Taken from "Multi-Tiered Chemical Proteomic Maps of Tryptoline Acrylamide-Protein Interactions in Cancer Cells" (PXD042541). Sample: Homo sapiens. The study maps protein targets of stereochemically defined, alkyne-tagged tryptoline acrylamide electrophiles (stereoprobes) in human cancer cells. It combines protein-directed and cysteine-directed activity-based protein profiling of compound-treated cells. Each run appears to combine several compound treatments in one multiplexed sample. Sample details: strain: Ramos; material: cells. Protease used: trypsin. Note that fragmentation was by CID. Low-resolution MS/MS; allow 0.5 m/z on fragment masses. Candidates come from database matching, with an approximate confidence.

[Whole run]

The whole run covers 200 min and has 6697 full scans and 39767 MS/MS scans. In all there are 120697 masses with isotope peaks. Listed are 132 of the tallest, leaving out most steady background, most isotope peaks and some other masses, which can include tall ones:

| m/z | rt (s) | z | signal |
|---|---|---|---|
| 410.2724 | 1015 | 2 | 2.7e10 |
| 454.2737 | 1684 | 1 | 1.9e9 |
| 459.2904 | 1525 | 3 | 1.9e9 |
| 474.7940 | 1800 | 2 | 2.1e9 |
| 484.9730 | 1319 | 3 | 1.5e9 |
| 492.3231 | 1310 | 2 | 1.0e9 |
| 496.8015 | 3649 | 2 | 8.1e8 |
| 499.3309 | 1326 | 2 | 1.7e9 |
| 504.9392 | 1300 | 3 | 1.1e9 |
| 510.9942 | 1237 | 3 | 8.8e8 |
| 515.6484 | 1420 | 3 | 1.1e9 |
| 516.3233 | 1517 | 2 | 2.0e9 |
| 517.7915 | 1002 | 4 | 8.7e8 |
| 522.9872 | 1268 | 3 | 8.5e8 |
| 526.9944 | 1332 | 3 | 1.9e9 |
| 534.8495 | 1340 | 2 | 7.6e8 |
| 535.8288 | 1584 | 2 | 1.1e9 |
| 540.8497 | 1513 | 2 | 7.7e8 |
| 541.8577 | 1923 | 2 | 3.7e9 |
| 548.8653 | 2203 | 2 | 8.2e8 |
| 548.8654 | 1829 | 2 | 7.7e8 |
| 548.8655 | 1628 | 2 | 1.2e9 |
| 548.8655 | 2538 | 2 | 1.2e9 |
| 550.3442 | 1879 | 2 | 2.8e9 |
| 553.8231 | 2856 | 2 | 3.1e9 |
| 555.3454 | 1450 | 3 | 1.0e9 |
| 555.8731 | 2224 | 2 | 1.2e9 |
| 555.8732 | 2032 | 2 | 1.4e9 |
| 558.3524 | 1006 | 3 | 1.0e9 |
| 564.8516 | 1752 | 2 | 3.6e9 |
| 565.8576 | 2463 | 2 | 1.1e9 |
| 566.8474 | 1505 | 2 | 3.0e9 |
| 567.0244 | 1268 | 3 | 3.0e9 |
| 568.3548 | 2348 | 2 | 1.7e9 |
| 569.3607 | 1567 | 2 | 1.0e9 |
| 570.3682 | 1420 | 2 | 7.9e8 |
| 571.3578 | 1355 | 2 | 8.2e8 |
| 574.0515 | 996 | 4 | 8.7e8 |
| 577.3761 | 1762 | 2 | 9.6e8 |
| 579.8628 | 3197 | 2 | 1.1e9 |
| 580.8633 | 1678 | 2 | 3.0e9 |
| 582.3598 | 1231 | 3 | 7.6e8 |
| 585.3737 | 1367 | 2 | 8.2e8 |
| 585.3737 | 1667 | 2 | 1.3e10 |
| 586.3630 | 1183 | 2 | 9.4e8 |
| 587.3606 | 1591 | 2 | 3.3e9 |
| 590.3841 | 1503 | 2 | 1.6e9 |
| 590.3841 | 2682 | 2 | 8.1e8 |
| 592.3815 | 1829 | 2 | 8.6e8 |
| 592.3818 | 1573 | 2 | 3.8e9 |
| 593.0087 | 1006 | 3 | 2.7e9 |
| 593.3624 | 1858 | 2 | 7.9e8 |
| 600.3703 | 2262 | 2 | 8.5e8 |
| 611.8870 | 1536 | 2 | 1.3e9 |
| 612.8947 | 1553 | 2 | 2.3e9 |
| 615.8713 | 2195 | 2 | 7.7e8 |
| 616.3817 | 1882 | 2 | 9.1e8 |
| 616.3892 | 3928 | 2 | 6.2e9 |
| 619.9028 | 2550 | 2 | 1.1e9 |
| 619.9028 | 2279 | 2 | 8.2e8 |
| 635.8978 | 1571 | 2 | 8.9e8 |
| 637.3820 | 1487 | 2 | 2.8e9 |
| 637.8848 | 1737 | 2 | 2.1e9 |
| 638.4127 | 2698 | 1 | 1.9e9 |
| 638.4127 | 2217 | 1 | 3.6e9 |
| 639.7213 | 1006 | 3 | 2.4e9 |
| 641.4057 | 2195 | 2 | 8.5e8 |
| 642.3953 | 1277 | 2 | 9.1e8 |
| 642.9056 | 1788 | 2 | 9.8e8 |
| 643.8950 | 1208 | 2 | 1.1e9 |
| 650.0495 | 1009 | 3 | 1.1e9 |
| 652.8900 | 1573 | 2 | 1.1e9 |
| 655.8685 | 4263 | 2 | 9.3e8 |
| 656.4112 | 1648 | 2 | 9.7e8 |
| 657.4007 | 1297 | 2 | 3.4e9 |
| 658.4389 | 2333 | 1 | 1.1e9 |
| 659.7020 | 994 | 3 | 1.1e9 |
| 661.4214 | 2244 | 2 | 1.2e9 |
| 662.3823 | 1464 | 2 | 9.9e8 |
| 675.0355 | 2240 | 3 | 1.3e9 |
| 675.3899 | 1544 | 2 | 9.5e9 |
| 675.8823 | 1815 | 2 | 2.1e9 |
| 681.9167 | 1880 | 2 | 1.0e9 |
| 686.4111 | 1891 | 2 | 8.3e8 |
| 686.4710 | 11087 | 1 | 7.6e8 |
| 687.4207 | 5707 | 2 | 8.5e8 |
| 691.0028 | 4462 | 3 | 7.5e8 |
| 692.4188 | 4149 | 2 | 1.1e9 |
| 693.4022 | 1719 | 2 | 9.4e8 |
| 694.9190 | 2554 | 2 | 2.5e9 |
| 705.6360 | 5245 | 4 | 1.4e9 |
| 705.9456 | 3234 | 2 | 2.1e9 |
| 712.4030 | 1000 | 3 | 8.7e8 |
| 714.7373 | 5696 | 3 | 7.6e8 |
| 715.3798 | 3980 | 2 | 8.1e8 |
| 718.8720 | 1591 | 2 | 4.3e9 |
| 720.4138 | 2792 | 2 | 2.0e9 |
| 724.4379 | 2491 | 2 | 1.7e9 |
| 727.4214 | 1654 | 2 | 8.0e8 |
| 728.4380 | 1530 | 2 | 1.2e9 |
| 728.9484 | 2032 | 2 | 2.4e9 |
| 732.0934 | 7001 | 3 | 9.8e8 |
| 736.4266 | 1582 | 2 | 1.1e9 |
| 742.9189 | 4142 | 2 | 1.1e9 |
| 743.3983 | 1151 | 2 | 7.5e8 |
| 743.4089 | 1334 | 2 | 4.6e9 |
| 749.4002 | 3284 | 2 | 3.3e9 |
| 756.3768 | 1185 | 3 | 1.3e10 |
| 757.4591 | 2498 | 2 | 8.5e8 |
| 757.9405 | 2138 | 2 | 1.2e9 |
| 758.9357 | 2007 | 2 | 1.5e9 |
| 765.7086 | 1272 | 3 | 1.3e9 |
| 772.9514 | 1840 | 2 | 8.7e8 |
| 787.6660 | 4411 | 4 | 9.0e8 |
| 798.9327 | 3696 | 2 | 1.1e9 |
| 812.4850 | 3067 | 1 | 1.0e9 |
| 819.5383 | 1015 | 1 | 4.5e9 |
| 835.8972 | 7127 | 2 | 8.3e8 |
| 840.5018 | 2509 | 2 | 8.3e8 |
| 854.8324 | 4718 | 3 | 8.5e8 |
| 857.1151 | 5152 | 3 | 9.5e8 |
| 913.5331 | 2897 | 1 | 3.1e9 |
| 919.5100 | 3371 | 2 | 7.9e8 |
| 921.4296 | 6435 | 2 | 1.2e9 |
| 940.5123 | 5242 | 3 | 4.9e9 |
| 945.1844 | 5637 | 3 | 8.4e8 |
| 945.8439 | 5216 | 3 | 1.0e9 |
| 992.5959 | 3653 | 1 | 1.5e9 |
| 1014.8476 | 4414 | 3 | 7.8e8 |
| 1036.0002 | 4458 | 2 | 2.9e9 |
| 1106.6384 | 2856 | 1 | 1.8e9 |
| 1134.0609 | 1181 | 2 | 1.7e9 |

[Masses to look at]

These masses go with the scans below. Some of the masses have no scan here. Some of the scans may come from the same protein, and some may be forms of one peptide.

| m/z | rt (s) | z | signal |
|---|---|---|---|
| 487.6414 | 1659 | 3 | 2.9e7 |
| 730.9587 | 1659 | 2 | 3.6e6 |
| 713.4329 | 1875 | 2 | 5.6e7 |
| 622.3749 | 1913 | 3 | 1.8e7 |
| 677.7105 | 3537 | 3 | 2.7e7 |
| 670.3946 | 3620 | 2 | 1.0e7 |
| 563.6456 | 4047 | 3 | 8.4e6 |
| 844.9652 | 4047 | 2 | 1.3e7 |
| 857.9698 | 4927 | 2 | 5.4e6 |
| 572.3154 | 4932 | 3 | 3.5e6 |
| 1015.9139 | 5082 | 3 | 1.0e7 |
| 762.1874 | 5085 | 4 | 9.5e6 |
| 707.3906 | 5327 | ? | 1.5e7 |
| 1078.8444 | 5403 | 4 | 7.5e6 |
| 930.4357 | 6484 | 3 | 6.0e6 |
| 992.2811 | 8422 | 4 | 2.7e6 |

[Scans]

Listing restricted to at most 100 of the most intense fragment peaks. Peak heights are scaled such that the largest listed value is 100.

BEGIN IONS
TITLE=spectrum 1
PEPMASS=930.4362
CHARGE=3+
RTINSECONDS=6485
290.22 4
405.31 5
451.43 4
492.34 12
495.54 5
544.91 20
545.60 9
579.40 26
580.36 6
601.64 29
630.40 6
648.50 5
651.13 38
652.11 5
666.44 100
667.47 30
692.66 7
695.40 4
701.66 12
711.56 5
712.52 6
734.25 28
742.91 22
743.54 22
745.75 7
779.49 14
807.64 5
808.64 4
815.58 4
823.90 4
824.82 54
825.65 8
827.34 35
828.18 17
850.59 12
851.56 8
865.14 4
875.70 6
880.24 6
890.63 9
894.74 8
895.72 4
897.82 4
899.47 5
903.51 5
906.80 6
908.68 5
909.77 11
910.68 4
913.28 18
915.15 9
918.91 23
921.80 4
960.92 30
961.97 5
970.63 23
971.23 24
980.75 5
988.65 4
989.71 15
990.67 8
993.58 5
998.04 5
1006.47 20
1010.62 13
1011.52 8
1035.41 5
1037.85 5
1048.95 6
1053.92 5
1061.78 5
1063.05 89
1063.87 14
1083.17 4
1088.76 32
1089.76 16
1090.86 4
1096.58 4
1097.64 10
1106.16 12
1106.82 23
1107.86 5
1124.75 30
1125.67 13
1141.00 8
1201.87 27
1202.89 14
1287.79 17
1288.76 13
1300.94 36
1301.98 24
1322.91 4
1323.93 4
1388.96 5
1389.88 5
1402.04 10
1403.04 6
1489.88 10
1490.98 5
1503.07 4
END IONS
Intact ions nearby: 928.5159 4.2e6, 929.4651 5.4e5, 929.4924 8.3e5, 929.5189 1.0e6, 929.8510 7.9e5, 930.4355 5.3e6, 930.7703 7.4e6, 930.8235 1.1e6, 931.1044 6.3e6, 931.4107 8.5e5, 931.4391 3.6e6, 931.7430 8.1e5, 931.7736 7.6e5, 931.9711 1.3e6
Sequence: [TMTpro]-YEDYNVIVTTYNC[Carbamidomethyl]AISSSDDR [0.99]
Source protein: SWI/SNF-related matrix-associated actin-dependent regulator of chromatin subfamily A containing DEAD/H box 1 (SMARCAD1, Q9H4L7)
Explained peaks: 666.44 (y6) | 824.82 (b11-H2O^2) | 651.13 (b8^2) | 1300.94 (b8) | 1088.76 (b6) | 1124.75 (y10) | 667.47 (y6 13C) | 601.64 (b7^2) | 1201.87 (b7) | 579.40 (y5) | 1301.98 (b8 13C) | 970.63 (b13^2) | 1006.47 (b14^2) | 1287.79 (y11) | 1089.76 (b6 13C) | 989.71 (b5) | 779.49 (y7) | 1202.89 (b7 13C) | 1010.62 (y9) | 1125.67 (y10 13C) | 1288.76 (y11 13C) | 492.34 (y4) | 701.66 (b9^2) | 850.59 (y8) | 1106.16 (b16^2) | 1489.88 (y13) | 1402.04 (b9) | 890.63 (b12^2) | 1011.52 (y9 13C) | 1141.00 (b17-H2O^2) | 990.67 (b5 13C) | 745.75 (y13^2) | 580.36 (y5 13C) | 712.52 (b3) | 1403.04 (b9 13C) | 875.70 (b4) | 648.50 (y6-H2O) | 405.31 (y3) | 1490.98 (y13 13C) | 993.58 (y9-NH3) | 1503.07 (b10)

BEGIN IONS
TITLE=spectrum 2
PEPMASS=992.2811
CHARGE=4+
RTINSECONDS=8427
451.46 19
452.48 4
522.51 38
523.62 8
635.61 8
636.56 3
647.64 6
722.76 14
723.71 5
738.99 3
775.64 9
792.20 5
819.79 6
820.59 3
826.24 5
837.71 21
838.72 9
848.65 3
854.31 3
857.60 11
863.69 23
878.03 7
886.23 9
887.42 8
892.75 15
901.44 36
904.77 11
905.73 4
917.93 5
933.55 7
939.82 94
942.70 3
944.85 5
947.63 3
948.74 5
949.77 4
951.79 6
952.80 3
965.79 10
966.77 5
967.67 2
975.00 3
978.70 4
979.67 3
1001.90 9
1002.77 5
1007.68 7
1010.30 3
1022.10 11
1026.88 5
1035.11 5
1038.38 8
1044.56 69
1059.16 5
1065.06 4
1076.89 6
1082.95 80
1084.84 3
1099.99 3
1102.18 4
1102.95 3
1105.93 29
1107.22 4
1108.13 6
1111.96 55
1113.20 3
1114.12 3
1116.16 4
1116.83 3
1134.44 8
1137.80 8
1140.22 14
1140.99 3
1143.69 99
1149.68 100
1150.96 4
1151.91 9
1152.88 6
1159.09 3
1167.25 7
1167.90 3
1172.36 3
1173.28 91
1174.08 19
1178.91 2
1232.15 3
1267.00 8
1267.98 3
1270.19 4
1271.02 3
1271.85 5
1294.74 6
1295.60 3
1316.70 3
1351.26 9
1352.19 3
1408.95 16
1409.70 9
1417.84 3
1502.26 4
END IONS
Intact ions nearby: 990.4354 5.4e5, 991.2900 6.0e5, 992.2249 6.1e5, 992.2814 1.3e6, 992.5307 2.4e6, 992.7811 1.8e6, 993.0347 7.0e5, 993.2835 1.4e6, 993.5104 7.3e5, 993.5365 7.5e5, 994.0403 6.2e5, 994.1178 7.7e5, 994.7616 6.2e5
Sequence: [TMTpro]-ILEDEPHSK[TMTpro]DETPLC[Carbamidomethyl]TLLDWQDSLAK[TMTpro] [0.90]
Source protein: AT-rich interactive domain-containing protein 1A (ARID1A, O14497)
Explained peaks: 522.51 (y2) | 837.71 (y5) | 451.46 (y1) | 722.76 (y4) | 904.77 (b5) | 965.79 (y6) | 1151.91 (y7) | 1001.90 (b6) | 775.64 (b4) | 838.72 (y5 13C) | 635.61 (y3) | 523.62 (y2 13C) | 1267.00 (y8) | 1152.88 (y7 13C) | 966.77 (y6 13C) | 1002.77 (b6 13C) | 723.71 (y4 13C) | 905.73 (b5 13C) | 452.48 (y1 13C) | 1267.98 (y8 13C) | 636.56 (y3 13C)

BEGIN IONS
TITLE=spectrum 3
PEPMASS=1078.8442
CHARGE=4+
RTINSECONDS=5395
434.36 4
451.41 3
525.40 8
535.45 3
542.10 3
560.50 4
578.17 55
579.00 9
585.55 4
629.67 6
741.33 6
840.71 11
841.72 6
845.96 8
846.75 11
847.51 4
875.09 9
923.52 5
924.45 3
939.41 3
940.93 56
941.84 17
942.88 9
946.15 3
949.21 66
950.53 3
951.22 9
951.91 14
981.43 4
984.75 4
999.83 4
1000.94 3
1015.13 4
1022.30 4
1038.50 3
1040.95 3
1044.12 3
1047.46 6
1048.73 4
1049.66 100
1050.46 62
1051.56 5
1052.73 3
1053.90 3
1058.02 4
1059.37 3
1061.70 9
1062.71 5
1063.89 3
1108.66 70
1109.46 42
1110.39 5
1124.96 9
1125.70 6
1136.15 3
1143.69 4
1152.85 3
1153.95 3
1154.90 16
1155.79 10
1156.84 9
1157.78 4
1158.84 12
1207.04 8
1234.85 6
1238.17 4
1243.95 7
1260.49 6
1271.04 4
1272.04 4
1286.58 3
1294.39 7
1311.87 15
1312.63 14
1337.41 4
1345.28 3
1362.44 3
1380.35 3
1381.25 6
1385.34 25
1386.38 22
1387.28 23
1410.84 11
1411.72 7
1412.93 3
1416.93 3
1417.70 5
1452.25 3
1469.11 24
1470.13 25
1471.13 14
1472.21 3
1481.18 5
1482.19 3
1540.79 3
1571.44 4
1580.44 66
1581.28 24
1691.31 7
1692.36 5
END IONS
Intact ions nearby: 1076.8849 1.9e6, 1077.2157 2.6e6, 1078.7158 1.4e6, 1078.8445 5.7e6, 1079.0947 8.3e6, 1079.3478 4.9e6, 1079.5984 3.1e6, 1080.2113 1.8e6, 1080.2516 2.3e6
Sequence: not identified

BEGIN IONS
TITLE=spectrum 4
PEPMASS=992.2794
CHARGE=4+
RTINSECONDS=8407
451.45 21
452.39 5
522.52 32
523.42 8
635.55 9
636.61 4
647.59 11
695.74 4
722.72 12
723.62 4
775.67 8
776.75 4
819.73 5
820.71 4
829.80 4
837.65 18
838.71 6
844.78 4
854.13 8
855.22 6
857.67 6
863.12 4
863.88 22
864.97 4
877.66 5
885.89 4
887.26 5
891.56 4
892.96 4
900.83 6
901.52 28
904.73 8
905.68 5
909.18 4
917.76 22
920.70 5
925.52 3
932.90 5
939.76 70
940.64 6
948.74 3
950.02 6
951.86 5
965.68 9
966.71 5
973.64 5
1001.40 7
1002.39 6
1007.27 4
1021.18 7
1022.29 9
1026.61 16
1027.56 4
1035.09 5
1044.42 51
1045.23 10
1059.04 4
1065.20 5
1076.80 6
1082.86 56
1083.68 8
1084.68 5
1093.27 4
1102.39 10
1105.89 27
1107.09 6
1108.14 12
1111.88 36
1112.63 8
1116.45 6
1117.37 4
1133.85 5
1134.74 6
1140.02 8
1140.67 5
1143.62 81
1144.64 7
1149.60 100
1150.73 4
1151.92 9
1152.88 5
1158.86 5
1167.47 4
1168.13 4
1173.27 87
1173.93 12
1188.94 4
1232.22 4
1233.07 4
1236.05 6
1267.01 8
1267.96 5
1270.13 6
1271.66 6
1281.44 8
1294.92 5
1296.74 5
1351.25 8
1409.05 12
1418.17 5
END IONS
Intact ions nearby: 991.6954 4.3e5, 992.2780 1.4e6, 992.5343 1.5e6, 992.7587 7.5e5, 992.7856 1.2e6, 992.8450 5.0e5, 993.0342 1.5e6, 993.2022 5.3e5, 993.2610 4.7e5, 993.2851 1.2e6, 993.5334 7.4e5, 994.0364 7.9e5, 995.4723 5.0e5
Same precursor as scan 2 and at about the same time. Recurring here: that scan's b5, y1, y2, y3, y4, y5, y6 and y7.
Sequence: [TMTpro]-ILEDEPHSK[TMTpro]DETPLC[Carbamidomethyl]TLLDWQDSLAK[TMTpro] [0.90]
Source protein: AT-rich interactive domain-containing protein 1A (ARID1A, O14497)
Explained peaks: 522.52 (y2) | 451.45 (y1) | 837.65 (y5) | 722.72 (y4) | 965.68 (y6) | 635.55 (y3) | 1151.92 (y7) | 523.42 (y2 13C) | 904.73 (b5) | 775.67 (b4) | 1134.74 (y7-NH3) | 838.71 (y5 13C) | 966.71 (y6 13C) | 905.68 (b5 13C) | 452.39 (y1 13C) | 1152.88 (y7 13C) | 723.62 (y4 13C) | 636.61 (y3 13C) | 776.75 (b4 13C)

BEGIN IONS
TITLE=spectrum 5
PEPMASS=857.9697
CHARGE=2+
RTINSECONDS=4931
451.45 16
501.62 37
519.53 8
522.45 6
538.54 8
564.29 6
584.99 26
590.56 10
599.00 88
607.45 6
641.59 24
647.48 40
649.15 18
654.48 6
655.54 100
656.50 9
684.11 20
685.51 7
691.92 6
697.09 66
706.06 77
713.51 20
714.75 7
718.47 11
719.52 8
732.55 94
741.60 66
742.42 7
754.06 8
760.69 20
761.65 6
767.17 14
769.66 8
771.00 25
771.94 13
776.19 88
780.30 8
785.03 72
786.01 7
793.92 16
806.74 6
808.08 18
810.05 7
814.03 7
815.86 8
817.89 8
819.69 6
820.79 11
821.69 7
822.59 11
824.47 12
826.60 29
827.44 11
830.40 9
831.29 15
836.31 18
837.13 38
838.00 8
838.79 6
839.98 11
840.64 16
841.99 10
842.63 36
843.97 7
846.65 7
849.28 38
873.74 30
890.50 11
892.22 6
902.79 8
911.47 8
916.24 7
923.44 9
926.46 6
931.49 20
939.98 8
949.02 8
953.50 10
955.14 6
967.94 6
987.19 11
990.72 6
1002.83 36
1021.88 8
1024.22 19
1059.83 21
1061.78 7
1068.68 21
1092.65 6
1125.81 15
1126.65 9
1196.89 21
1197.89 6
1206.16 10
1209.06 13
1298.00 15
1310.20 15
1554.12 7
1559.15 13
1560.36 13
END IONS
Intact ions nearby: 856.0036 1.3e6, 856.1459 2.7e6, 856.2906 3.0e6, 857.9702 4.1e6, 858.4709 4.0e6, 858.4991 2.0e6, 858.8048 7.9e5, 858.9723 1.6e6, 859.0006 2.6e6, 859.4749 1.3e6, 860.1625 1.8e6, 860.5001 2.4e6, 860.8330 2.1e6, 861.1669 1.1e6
Sequence: [TMTpro]-VQDLIEGHLTASQ [0.99]
Source protein: Gem-associated protein 6 (GEMIN6, Q8WXD5)
Explained peaks: 655.54 (b9^2) | 599.00 (b8^2) | 706.06 (b10^2) | 785.03 (b12^2) | 741.60 (b11^2) | 647.48 (b3) | 849.28 (p-H2O^2) | 1002.83 (b6) | 842.63 (y8) | 873.74 (b5) | 1196.89 (b8) | 1059.83 (b7) | 1068.68 (y10) | 713.51 (y7) | 760.69 (b4) | 519.53 (y5) | 761.65 (b4 13C) | 1197.89 (b8 13C)

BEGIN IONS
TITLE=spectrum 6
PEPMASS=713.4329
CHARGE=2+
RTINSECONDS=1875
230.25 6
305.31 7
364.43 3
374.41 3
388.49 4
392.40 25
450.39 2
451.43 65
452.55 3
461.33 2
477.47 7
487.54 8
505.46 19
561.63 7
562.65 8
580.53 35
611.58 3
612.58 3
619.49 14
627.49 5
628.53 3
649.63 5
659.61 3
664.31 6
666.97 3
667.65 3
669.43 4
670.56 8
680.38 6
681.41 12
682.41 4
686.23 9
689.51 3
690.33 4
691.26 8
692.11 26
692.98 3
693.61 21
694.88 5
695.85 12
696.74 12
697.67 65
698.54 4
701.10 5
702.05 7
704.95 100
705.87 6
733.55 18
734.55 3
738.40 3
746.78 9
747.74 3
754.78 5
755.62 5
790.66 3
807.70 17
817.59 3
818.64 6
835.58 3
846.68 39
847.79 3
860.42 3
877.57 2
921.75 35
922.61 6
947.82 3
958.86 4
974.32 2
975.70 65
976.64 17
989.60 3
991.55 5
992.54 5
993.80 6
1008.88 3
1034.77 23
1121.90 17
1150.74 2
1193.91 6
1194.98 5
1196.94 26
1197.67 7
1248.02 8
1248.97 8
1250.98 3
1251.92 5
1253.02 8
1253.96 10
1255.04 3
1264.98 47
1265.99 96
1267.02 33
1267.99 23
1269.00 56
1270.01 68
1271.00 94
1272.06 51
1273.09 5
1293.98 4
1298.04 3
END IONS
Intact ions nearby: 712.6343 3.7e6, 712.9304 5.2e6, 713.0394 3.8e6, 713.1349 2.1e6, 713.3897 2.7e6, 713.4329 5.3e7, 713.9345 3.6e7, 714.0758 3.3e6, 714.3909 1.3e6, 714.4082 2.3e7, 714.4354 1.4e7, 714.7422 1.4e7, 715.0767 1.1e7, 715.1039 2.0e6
Sequence: [TMTpro]-SINNLEK[TMTpro] [0.99]
Source protein: SWI/SNF-related matrix-associated actin-dependent regulator of chromatin subfamily A containing DEAD/H box 1 (SMARCAD1, Q9H4L7)
Explained peaks: 451.43 (y1) | 975.70 (b6) | 846.68 (b5) | 580.53 (y2) | 921.75 (y5) | 392.40 (b1) | 1034.77 (y6) | 693.61 (y3) | 505.46 (b2) | 733.55 (b4) | 807.70 (y4) | 976.64 (b6 13C) | 619.49 (b3) | 487.54 (b2-H2O) | 477.47 (a2) | 922.61 (y5 13C) | 818.64 (a5) | 847.79 (b5 13C) | 364.43 (a1) | 734.55 (b4 13C) | 790.66 (y4-NH3) | 452.55 (y1 13C)

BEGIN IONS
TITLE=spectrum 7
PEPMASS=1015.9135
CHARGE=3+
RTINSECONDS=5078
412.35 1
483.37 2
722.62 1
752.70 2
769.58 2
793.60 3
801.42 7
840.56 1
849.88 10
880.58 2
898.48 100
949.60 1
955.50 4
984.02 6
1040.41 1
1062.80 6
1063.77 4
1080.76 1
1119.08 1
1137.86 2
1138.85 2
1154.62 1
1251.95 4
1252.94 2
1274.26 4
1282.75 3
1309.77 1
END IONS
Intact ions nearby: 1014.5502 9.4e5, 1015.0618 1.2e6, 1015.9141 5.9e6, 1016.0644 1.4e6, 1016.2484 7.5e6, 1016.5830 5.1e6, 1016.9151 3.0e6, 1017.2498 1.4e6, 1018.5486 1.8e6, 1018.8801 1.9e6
Sequence: [Acetyl]-AAQVAPAAASSLGNPPPPPPSELK[TMTpro]K[TMTpro] [0.99]
Source protein: AT-rich interactive domain-containing protein 1A (ARID1A, O14497)
Explained peaks: 898.48 (y11^2) | 849.88 (y10^2) | 801.42 (y9^2) | 1062.80 (b12-H2O) | 984.02 (y13^2) | 955.50 (y12^2) | 1063.77 (b12-H2O 13C) | 1251.95 (b14) | 793.60 (b9) | 880.58 (b10) | 1252.94 (b14 13C) | 1080.76 (b12) | 412.35 (b4)

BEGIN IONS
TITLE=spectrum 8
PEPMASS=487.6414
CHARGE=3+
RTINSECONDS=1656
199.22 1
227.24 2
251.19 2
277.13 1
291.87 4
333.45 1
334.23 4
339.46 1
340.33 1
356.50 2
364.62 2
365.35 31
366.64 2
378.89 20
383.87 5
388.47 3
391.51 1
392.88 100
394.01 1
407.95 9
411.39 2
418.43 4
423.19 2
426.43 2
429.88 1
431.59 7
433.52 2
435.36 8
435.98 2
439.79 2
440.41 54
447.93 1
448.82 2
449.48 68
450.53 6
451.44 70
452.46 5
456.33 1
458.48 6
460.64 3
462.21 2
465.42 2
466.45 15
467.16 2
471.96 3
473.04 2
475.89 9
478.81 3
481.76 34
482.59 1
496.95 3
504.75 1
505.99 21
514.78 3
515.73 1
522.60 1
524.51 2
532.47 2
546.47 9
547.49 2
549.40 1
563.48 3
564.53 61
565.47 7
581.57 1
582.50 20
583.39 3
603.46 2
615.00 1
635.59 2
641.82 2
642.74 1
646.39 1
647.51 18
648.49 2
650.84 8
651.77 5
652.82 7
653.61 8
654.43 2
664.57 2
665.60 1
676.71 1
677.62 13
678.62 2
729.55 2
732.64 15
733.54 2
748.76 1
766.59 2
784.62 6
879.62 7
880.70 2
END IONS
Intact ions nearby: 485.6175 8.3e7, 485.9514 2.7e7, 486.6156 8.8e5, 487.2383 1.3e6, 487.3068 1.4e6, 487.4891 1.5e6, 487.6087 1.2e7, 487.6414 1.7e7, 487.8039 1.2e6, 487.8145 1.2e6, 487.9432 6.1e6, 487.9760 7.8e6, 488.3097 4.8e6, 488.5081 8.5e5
Sequence: [TMTpro]-QVDHLIK[TMTpro] [0.99]
Source protein: FAST kinase domain-containing protein 4 (TBRG4, Q969Z0)
Explained peaks: 392.88 (b4^2) | 451.44 (y1) | 449.48 (b5^2) | 564.53 (y2) | 440.41 (b5-H2O^2) | 481.76 (p-H2O^3) | 505.99 (b6^2 or y6-H2O^2) | 647.51 (b3) | 677.62 (y3) | 407.95 (y4^2) | 546.47 (y2-H2O) | 565.47 (y2 13C) | 879.62 (b5-H2O) | 784.62 (b4) | 452.46 (y1 13C) | 880.70 (b5-H2O 13C) | 648.49 (b3 13C) | 678.62 (y3 13C) | 547.49 (y2-H2O 13C)

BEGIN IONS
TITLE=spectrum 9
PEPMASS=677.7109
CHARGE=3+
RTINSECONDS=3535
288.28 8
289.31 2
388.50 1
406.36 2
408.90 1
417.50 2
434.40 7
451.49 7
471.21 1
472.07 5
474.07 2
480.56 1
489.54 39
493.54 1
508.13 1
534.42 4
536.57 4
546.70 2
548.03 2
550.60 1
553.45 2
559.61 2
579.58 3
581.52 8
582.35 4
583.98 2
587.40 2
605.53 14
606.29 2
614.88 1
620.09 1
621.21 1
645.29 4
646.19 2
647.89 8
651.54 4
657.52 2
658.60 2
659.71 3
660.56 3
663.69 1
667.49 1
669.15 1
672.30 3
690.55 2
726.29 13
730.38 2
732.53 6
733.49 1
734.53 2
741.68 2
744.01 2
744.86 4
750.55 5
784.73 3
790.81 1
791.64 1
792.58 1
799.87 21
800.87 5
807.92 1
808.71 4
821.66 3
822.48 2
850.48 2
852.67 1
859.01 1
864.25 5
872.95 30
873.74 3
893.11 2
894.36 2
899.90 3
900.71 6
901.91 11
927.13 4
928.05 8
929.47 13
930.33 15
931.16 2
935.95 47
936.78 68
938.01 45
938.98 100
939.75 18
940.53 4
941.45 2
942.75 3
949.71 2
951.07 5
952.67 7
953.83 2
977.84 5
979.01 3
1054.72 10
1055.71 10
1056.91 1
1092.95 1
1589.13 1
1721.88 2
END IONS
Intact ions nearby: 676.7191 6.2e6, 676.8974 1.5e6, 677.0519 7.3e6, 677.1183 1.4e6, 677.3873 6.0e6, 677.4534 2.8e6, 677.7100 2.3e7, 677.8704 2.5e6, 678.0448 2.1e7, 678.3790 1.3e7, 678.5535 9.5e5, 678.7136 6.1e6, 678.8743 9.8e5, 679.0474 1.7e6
Sequence: [TMTpro]-EFPNFDK[TMTpro]QELR [0.99]
Source protein: SWI/SNF-related matrix-associated actin-dependent regulator of chromatin subfamily A containing DEAD/H box 1 (SMARCAD1, Q9H4L7)
Explained peaks: 489.54 (y5^2) | 872.95 (b9^2) | 799.87 (y10^2) | 726.29 (y9^2) | 929.47 (b10^2) | 1054.72 (b6) | 288.28 (y2) | 581.52 (b2) | 434.40 (b1) | 977.84 (y5) | 979.01 (y5 13C) | 406.36 (a1) | 744.01 (b7^2)

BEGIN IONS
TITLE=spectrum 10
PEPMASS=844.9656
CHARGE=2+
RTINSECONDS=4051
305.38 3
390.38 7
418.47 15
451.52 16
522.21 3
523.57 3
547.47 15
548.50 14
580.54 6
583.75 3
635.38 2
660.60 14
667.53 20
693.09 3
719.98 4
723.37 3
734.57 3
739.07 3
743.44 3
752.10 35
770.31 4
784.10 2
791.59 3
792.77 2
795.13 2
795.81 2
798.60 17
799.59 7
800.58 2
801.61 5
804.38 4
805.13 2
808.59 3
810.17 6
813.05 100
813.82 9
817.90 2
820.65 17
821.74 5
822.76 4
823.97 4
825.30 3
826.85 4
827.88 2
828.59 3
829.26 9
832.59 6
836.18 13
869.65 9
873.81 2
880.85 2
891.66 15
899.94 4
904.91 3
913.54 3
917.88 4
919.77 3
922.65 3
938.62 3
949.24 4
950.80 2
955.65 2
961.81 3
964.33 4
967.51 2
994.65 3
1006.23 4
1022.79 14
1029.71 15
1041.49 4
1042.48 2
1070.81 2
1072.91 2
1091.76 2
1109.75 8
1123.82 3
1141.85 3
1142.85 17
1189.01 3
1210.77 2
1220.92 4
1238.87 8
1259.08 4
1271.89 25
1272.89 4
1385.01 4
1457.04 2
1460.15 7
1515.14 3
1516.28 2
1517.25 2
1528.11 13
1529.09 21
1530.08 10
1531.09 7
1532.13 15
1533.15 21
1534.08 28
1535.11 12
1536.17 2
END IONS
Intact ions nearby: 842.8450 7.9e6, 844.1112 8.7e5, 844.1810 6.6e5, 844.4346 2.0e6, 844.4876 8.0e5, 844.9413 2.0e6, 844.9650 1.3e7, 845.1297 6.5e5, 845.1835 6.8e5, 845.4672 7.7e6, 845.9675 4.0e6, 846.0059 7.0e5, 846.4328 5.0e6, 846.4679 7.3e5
Sequence: [TMTpro]-IELC[Carbamidomethyl]AMSEK[TMTpro] [0.99]
Source protein: SWI/SNF-related matrix-associated actin-dependent regulator of chromatin subfamily A containing DEAD/H box 1 (SMARCAD1, Q9H4L7)
Explained peaks: 1271.89 (y8) | 667.53 (y3) | 820.65 (b4) | 798.60 (y4) | 1142.85 (y7) | 451.52 (y1) | 891.66 (b5) | 418.47 (b1) | 547.47 (b2) | 1029.71 (y6) | 1022.79 (b6) | 660.60 (b3) | 836.18 (p-H2O^2) | 869.65 (y5) | 1238.87 (b8) | 1109.75 (b7) | 390.38 (a1) | 799.59 (y4 13C) | 580.54 (y2) | 821.74 (b4 13C) | 1272.89 (y8 13C) | 1091.76 (b7-H2O) | 1210.77 (a8)

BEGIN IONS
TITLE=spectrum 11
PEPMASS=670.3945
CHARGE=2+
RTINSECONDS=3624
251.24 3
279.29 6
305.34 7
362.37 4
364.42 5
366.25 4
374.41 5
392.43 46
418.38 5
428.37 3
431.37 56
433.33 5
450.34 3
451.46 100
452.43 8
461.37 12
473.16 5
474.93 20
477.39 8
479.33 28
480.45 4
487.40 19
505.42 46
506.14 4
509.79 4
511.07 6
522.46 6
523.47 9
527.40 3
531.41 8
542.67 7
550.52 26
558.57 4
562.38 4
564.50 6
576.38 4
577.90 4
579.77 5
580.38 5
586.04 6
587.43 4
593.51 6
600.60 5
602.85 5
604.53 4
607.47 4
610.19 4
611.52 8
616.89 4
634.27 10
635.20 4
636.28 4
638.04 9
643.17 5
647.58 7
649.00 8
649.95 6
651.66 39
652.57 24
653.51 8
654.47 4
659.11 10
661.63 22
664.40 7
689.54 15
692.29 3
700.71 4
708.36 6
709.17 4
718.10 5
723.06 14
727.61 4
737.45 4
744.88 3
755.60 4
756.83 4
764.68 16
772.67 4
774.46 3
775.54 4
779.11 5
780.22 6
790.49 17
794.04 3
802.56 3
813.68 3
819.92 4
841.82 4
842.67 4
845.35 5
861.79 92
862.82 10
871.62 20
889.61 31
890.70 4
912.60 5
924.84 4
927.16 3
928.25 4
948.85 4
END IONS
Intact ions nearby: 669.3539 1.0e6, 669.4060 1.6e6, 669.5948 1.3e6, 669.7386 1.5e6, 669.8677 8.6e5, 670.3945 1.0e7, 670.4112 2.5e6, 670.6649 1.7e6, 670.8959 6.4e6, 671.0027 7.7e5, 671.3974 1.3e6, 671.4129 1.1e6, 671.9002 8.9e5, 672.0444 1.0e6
Sequence: YDLSPITVK[TMTpro] [0.99]
Source protein: Endoplasmic reticulum-Golgi intermediate compartment protein 1 (ERGIC1, Q969X5)
Explained peaks: 451.46 (y1) | 861.79 (y5) | 431.37 (y5^2) | 392.43 (b3) | 651.66 (y3) | 889.61 (b8) | 479.33 (b4) | 550.52 (y2) | 661.63 (p-H2O^2) | 474.93 (y6^2) | 871.62 (b8-H2O) | 790.49 (b7) | 764.68 (y4) | 689.54 (b6) | 461.37 (b4-H2O) | 862.82 (y5 13C) | 452.43 (y1 13C) | 279.29 (b2) | 364.42 (a3) | 890.70 (b8 13C) | 576.38 (b5) | 480.45 (b4 13C) | 251.24 (a2)

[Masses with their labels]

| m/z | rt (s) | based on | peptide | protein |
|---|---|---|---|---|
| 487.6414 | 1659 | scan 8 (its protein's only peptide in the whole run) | [TMTpro]-QVDHLIK[TMTpro] | TBRG4 (rests on one peptide) |
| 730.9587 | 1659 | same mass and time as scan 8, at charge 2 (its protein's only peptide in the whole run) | [TMTpro]-QVDHLIK[TMTpro] | TBRG4 (rests on one peptide) |
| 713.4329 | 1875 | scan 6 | [TMTpro]-SINNLEK[TMTpro] | SMARCAD1 |
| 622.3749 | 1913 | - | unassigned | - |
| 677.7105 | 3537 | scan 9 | [TMTpro]-EFPNFDK[TMTpro]QELR | SMARCAD1 |
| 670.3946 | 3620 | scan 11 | YDLSPITVK[TMTpro] | ERGIC1 |
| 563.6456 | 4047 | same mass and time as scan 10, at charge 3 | [TMTpro]-IELC[Carbamidomethyl]AMSEK[TMTpro] | SMARCAD1 |
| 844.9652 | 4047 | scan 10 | [TMTpro]-IELC[Carbamidomethyl]AMSEK[TMTpro] | SMARCAD1 |
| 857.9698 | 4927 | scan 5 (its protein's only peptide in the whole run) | [TMTpro]-VQDLIEGHLTASQ | GEMIN6 (rests on one peptide) |
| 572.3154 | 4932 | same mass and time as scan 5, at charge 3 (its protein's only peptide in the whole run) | [TMTpro]-VQDLIEGHLTASQ | GEMIN6 (rests on one peptide) |
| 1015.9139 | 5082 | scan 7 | [Acetyl]-AAQVAPAAASSLGNPPPPPPSELK[TMTpro]K[TMTpro] | ARID1A |
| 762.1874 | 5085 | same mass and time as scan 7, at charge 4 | [Acetyl]-AAQVAPAAASSLGNPPPPPPSELK[TMTpro]K[TMTpro] | ARID1A |
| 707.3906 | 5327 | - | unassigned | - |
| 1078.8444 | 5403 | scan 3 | unassigned | - |
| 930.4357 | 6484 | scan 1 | [TMTpro]-YEDYNVIVTTYNC[Carbamidomethyl]AISSSDDR | SMARCAD1 |
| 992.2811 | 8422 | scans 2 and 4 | [TMTpro]-ILEDEPHSK[TMTpro]DETPLC[Carbamidomethyl]TLLDWQDSLAK[TMTpro] | ARID1A |

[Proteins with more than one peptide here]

- Scans 1, 6, 9 and 10: 4 peptides of SWI/SNF-related matrix-associated actin-dependent regulator of chromatin subfamily A containing DEAD/H box 1 (SMARCAD1, Q9H4L7). These scans cover residues 262-272, 594-614, 738-746 and 761-767 of its 1026 residues.
- Scans 2, 4 and 7: 2 peptides of AT-rich interactive domain-containing protein 1A (ARID1A, O14497). These scans cover residues 2-26 and 1954-1979 of its 2285 residues.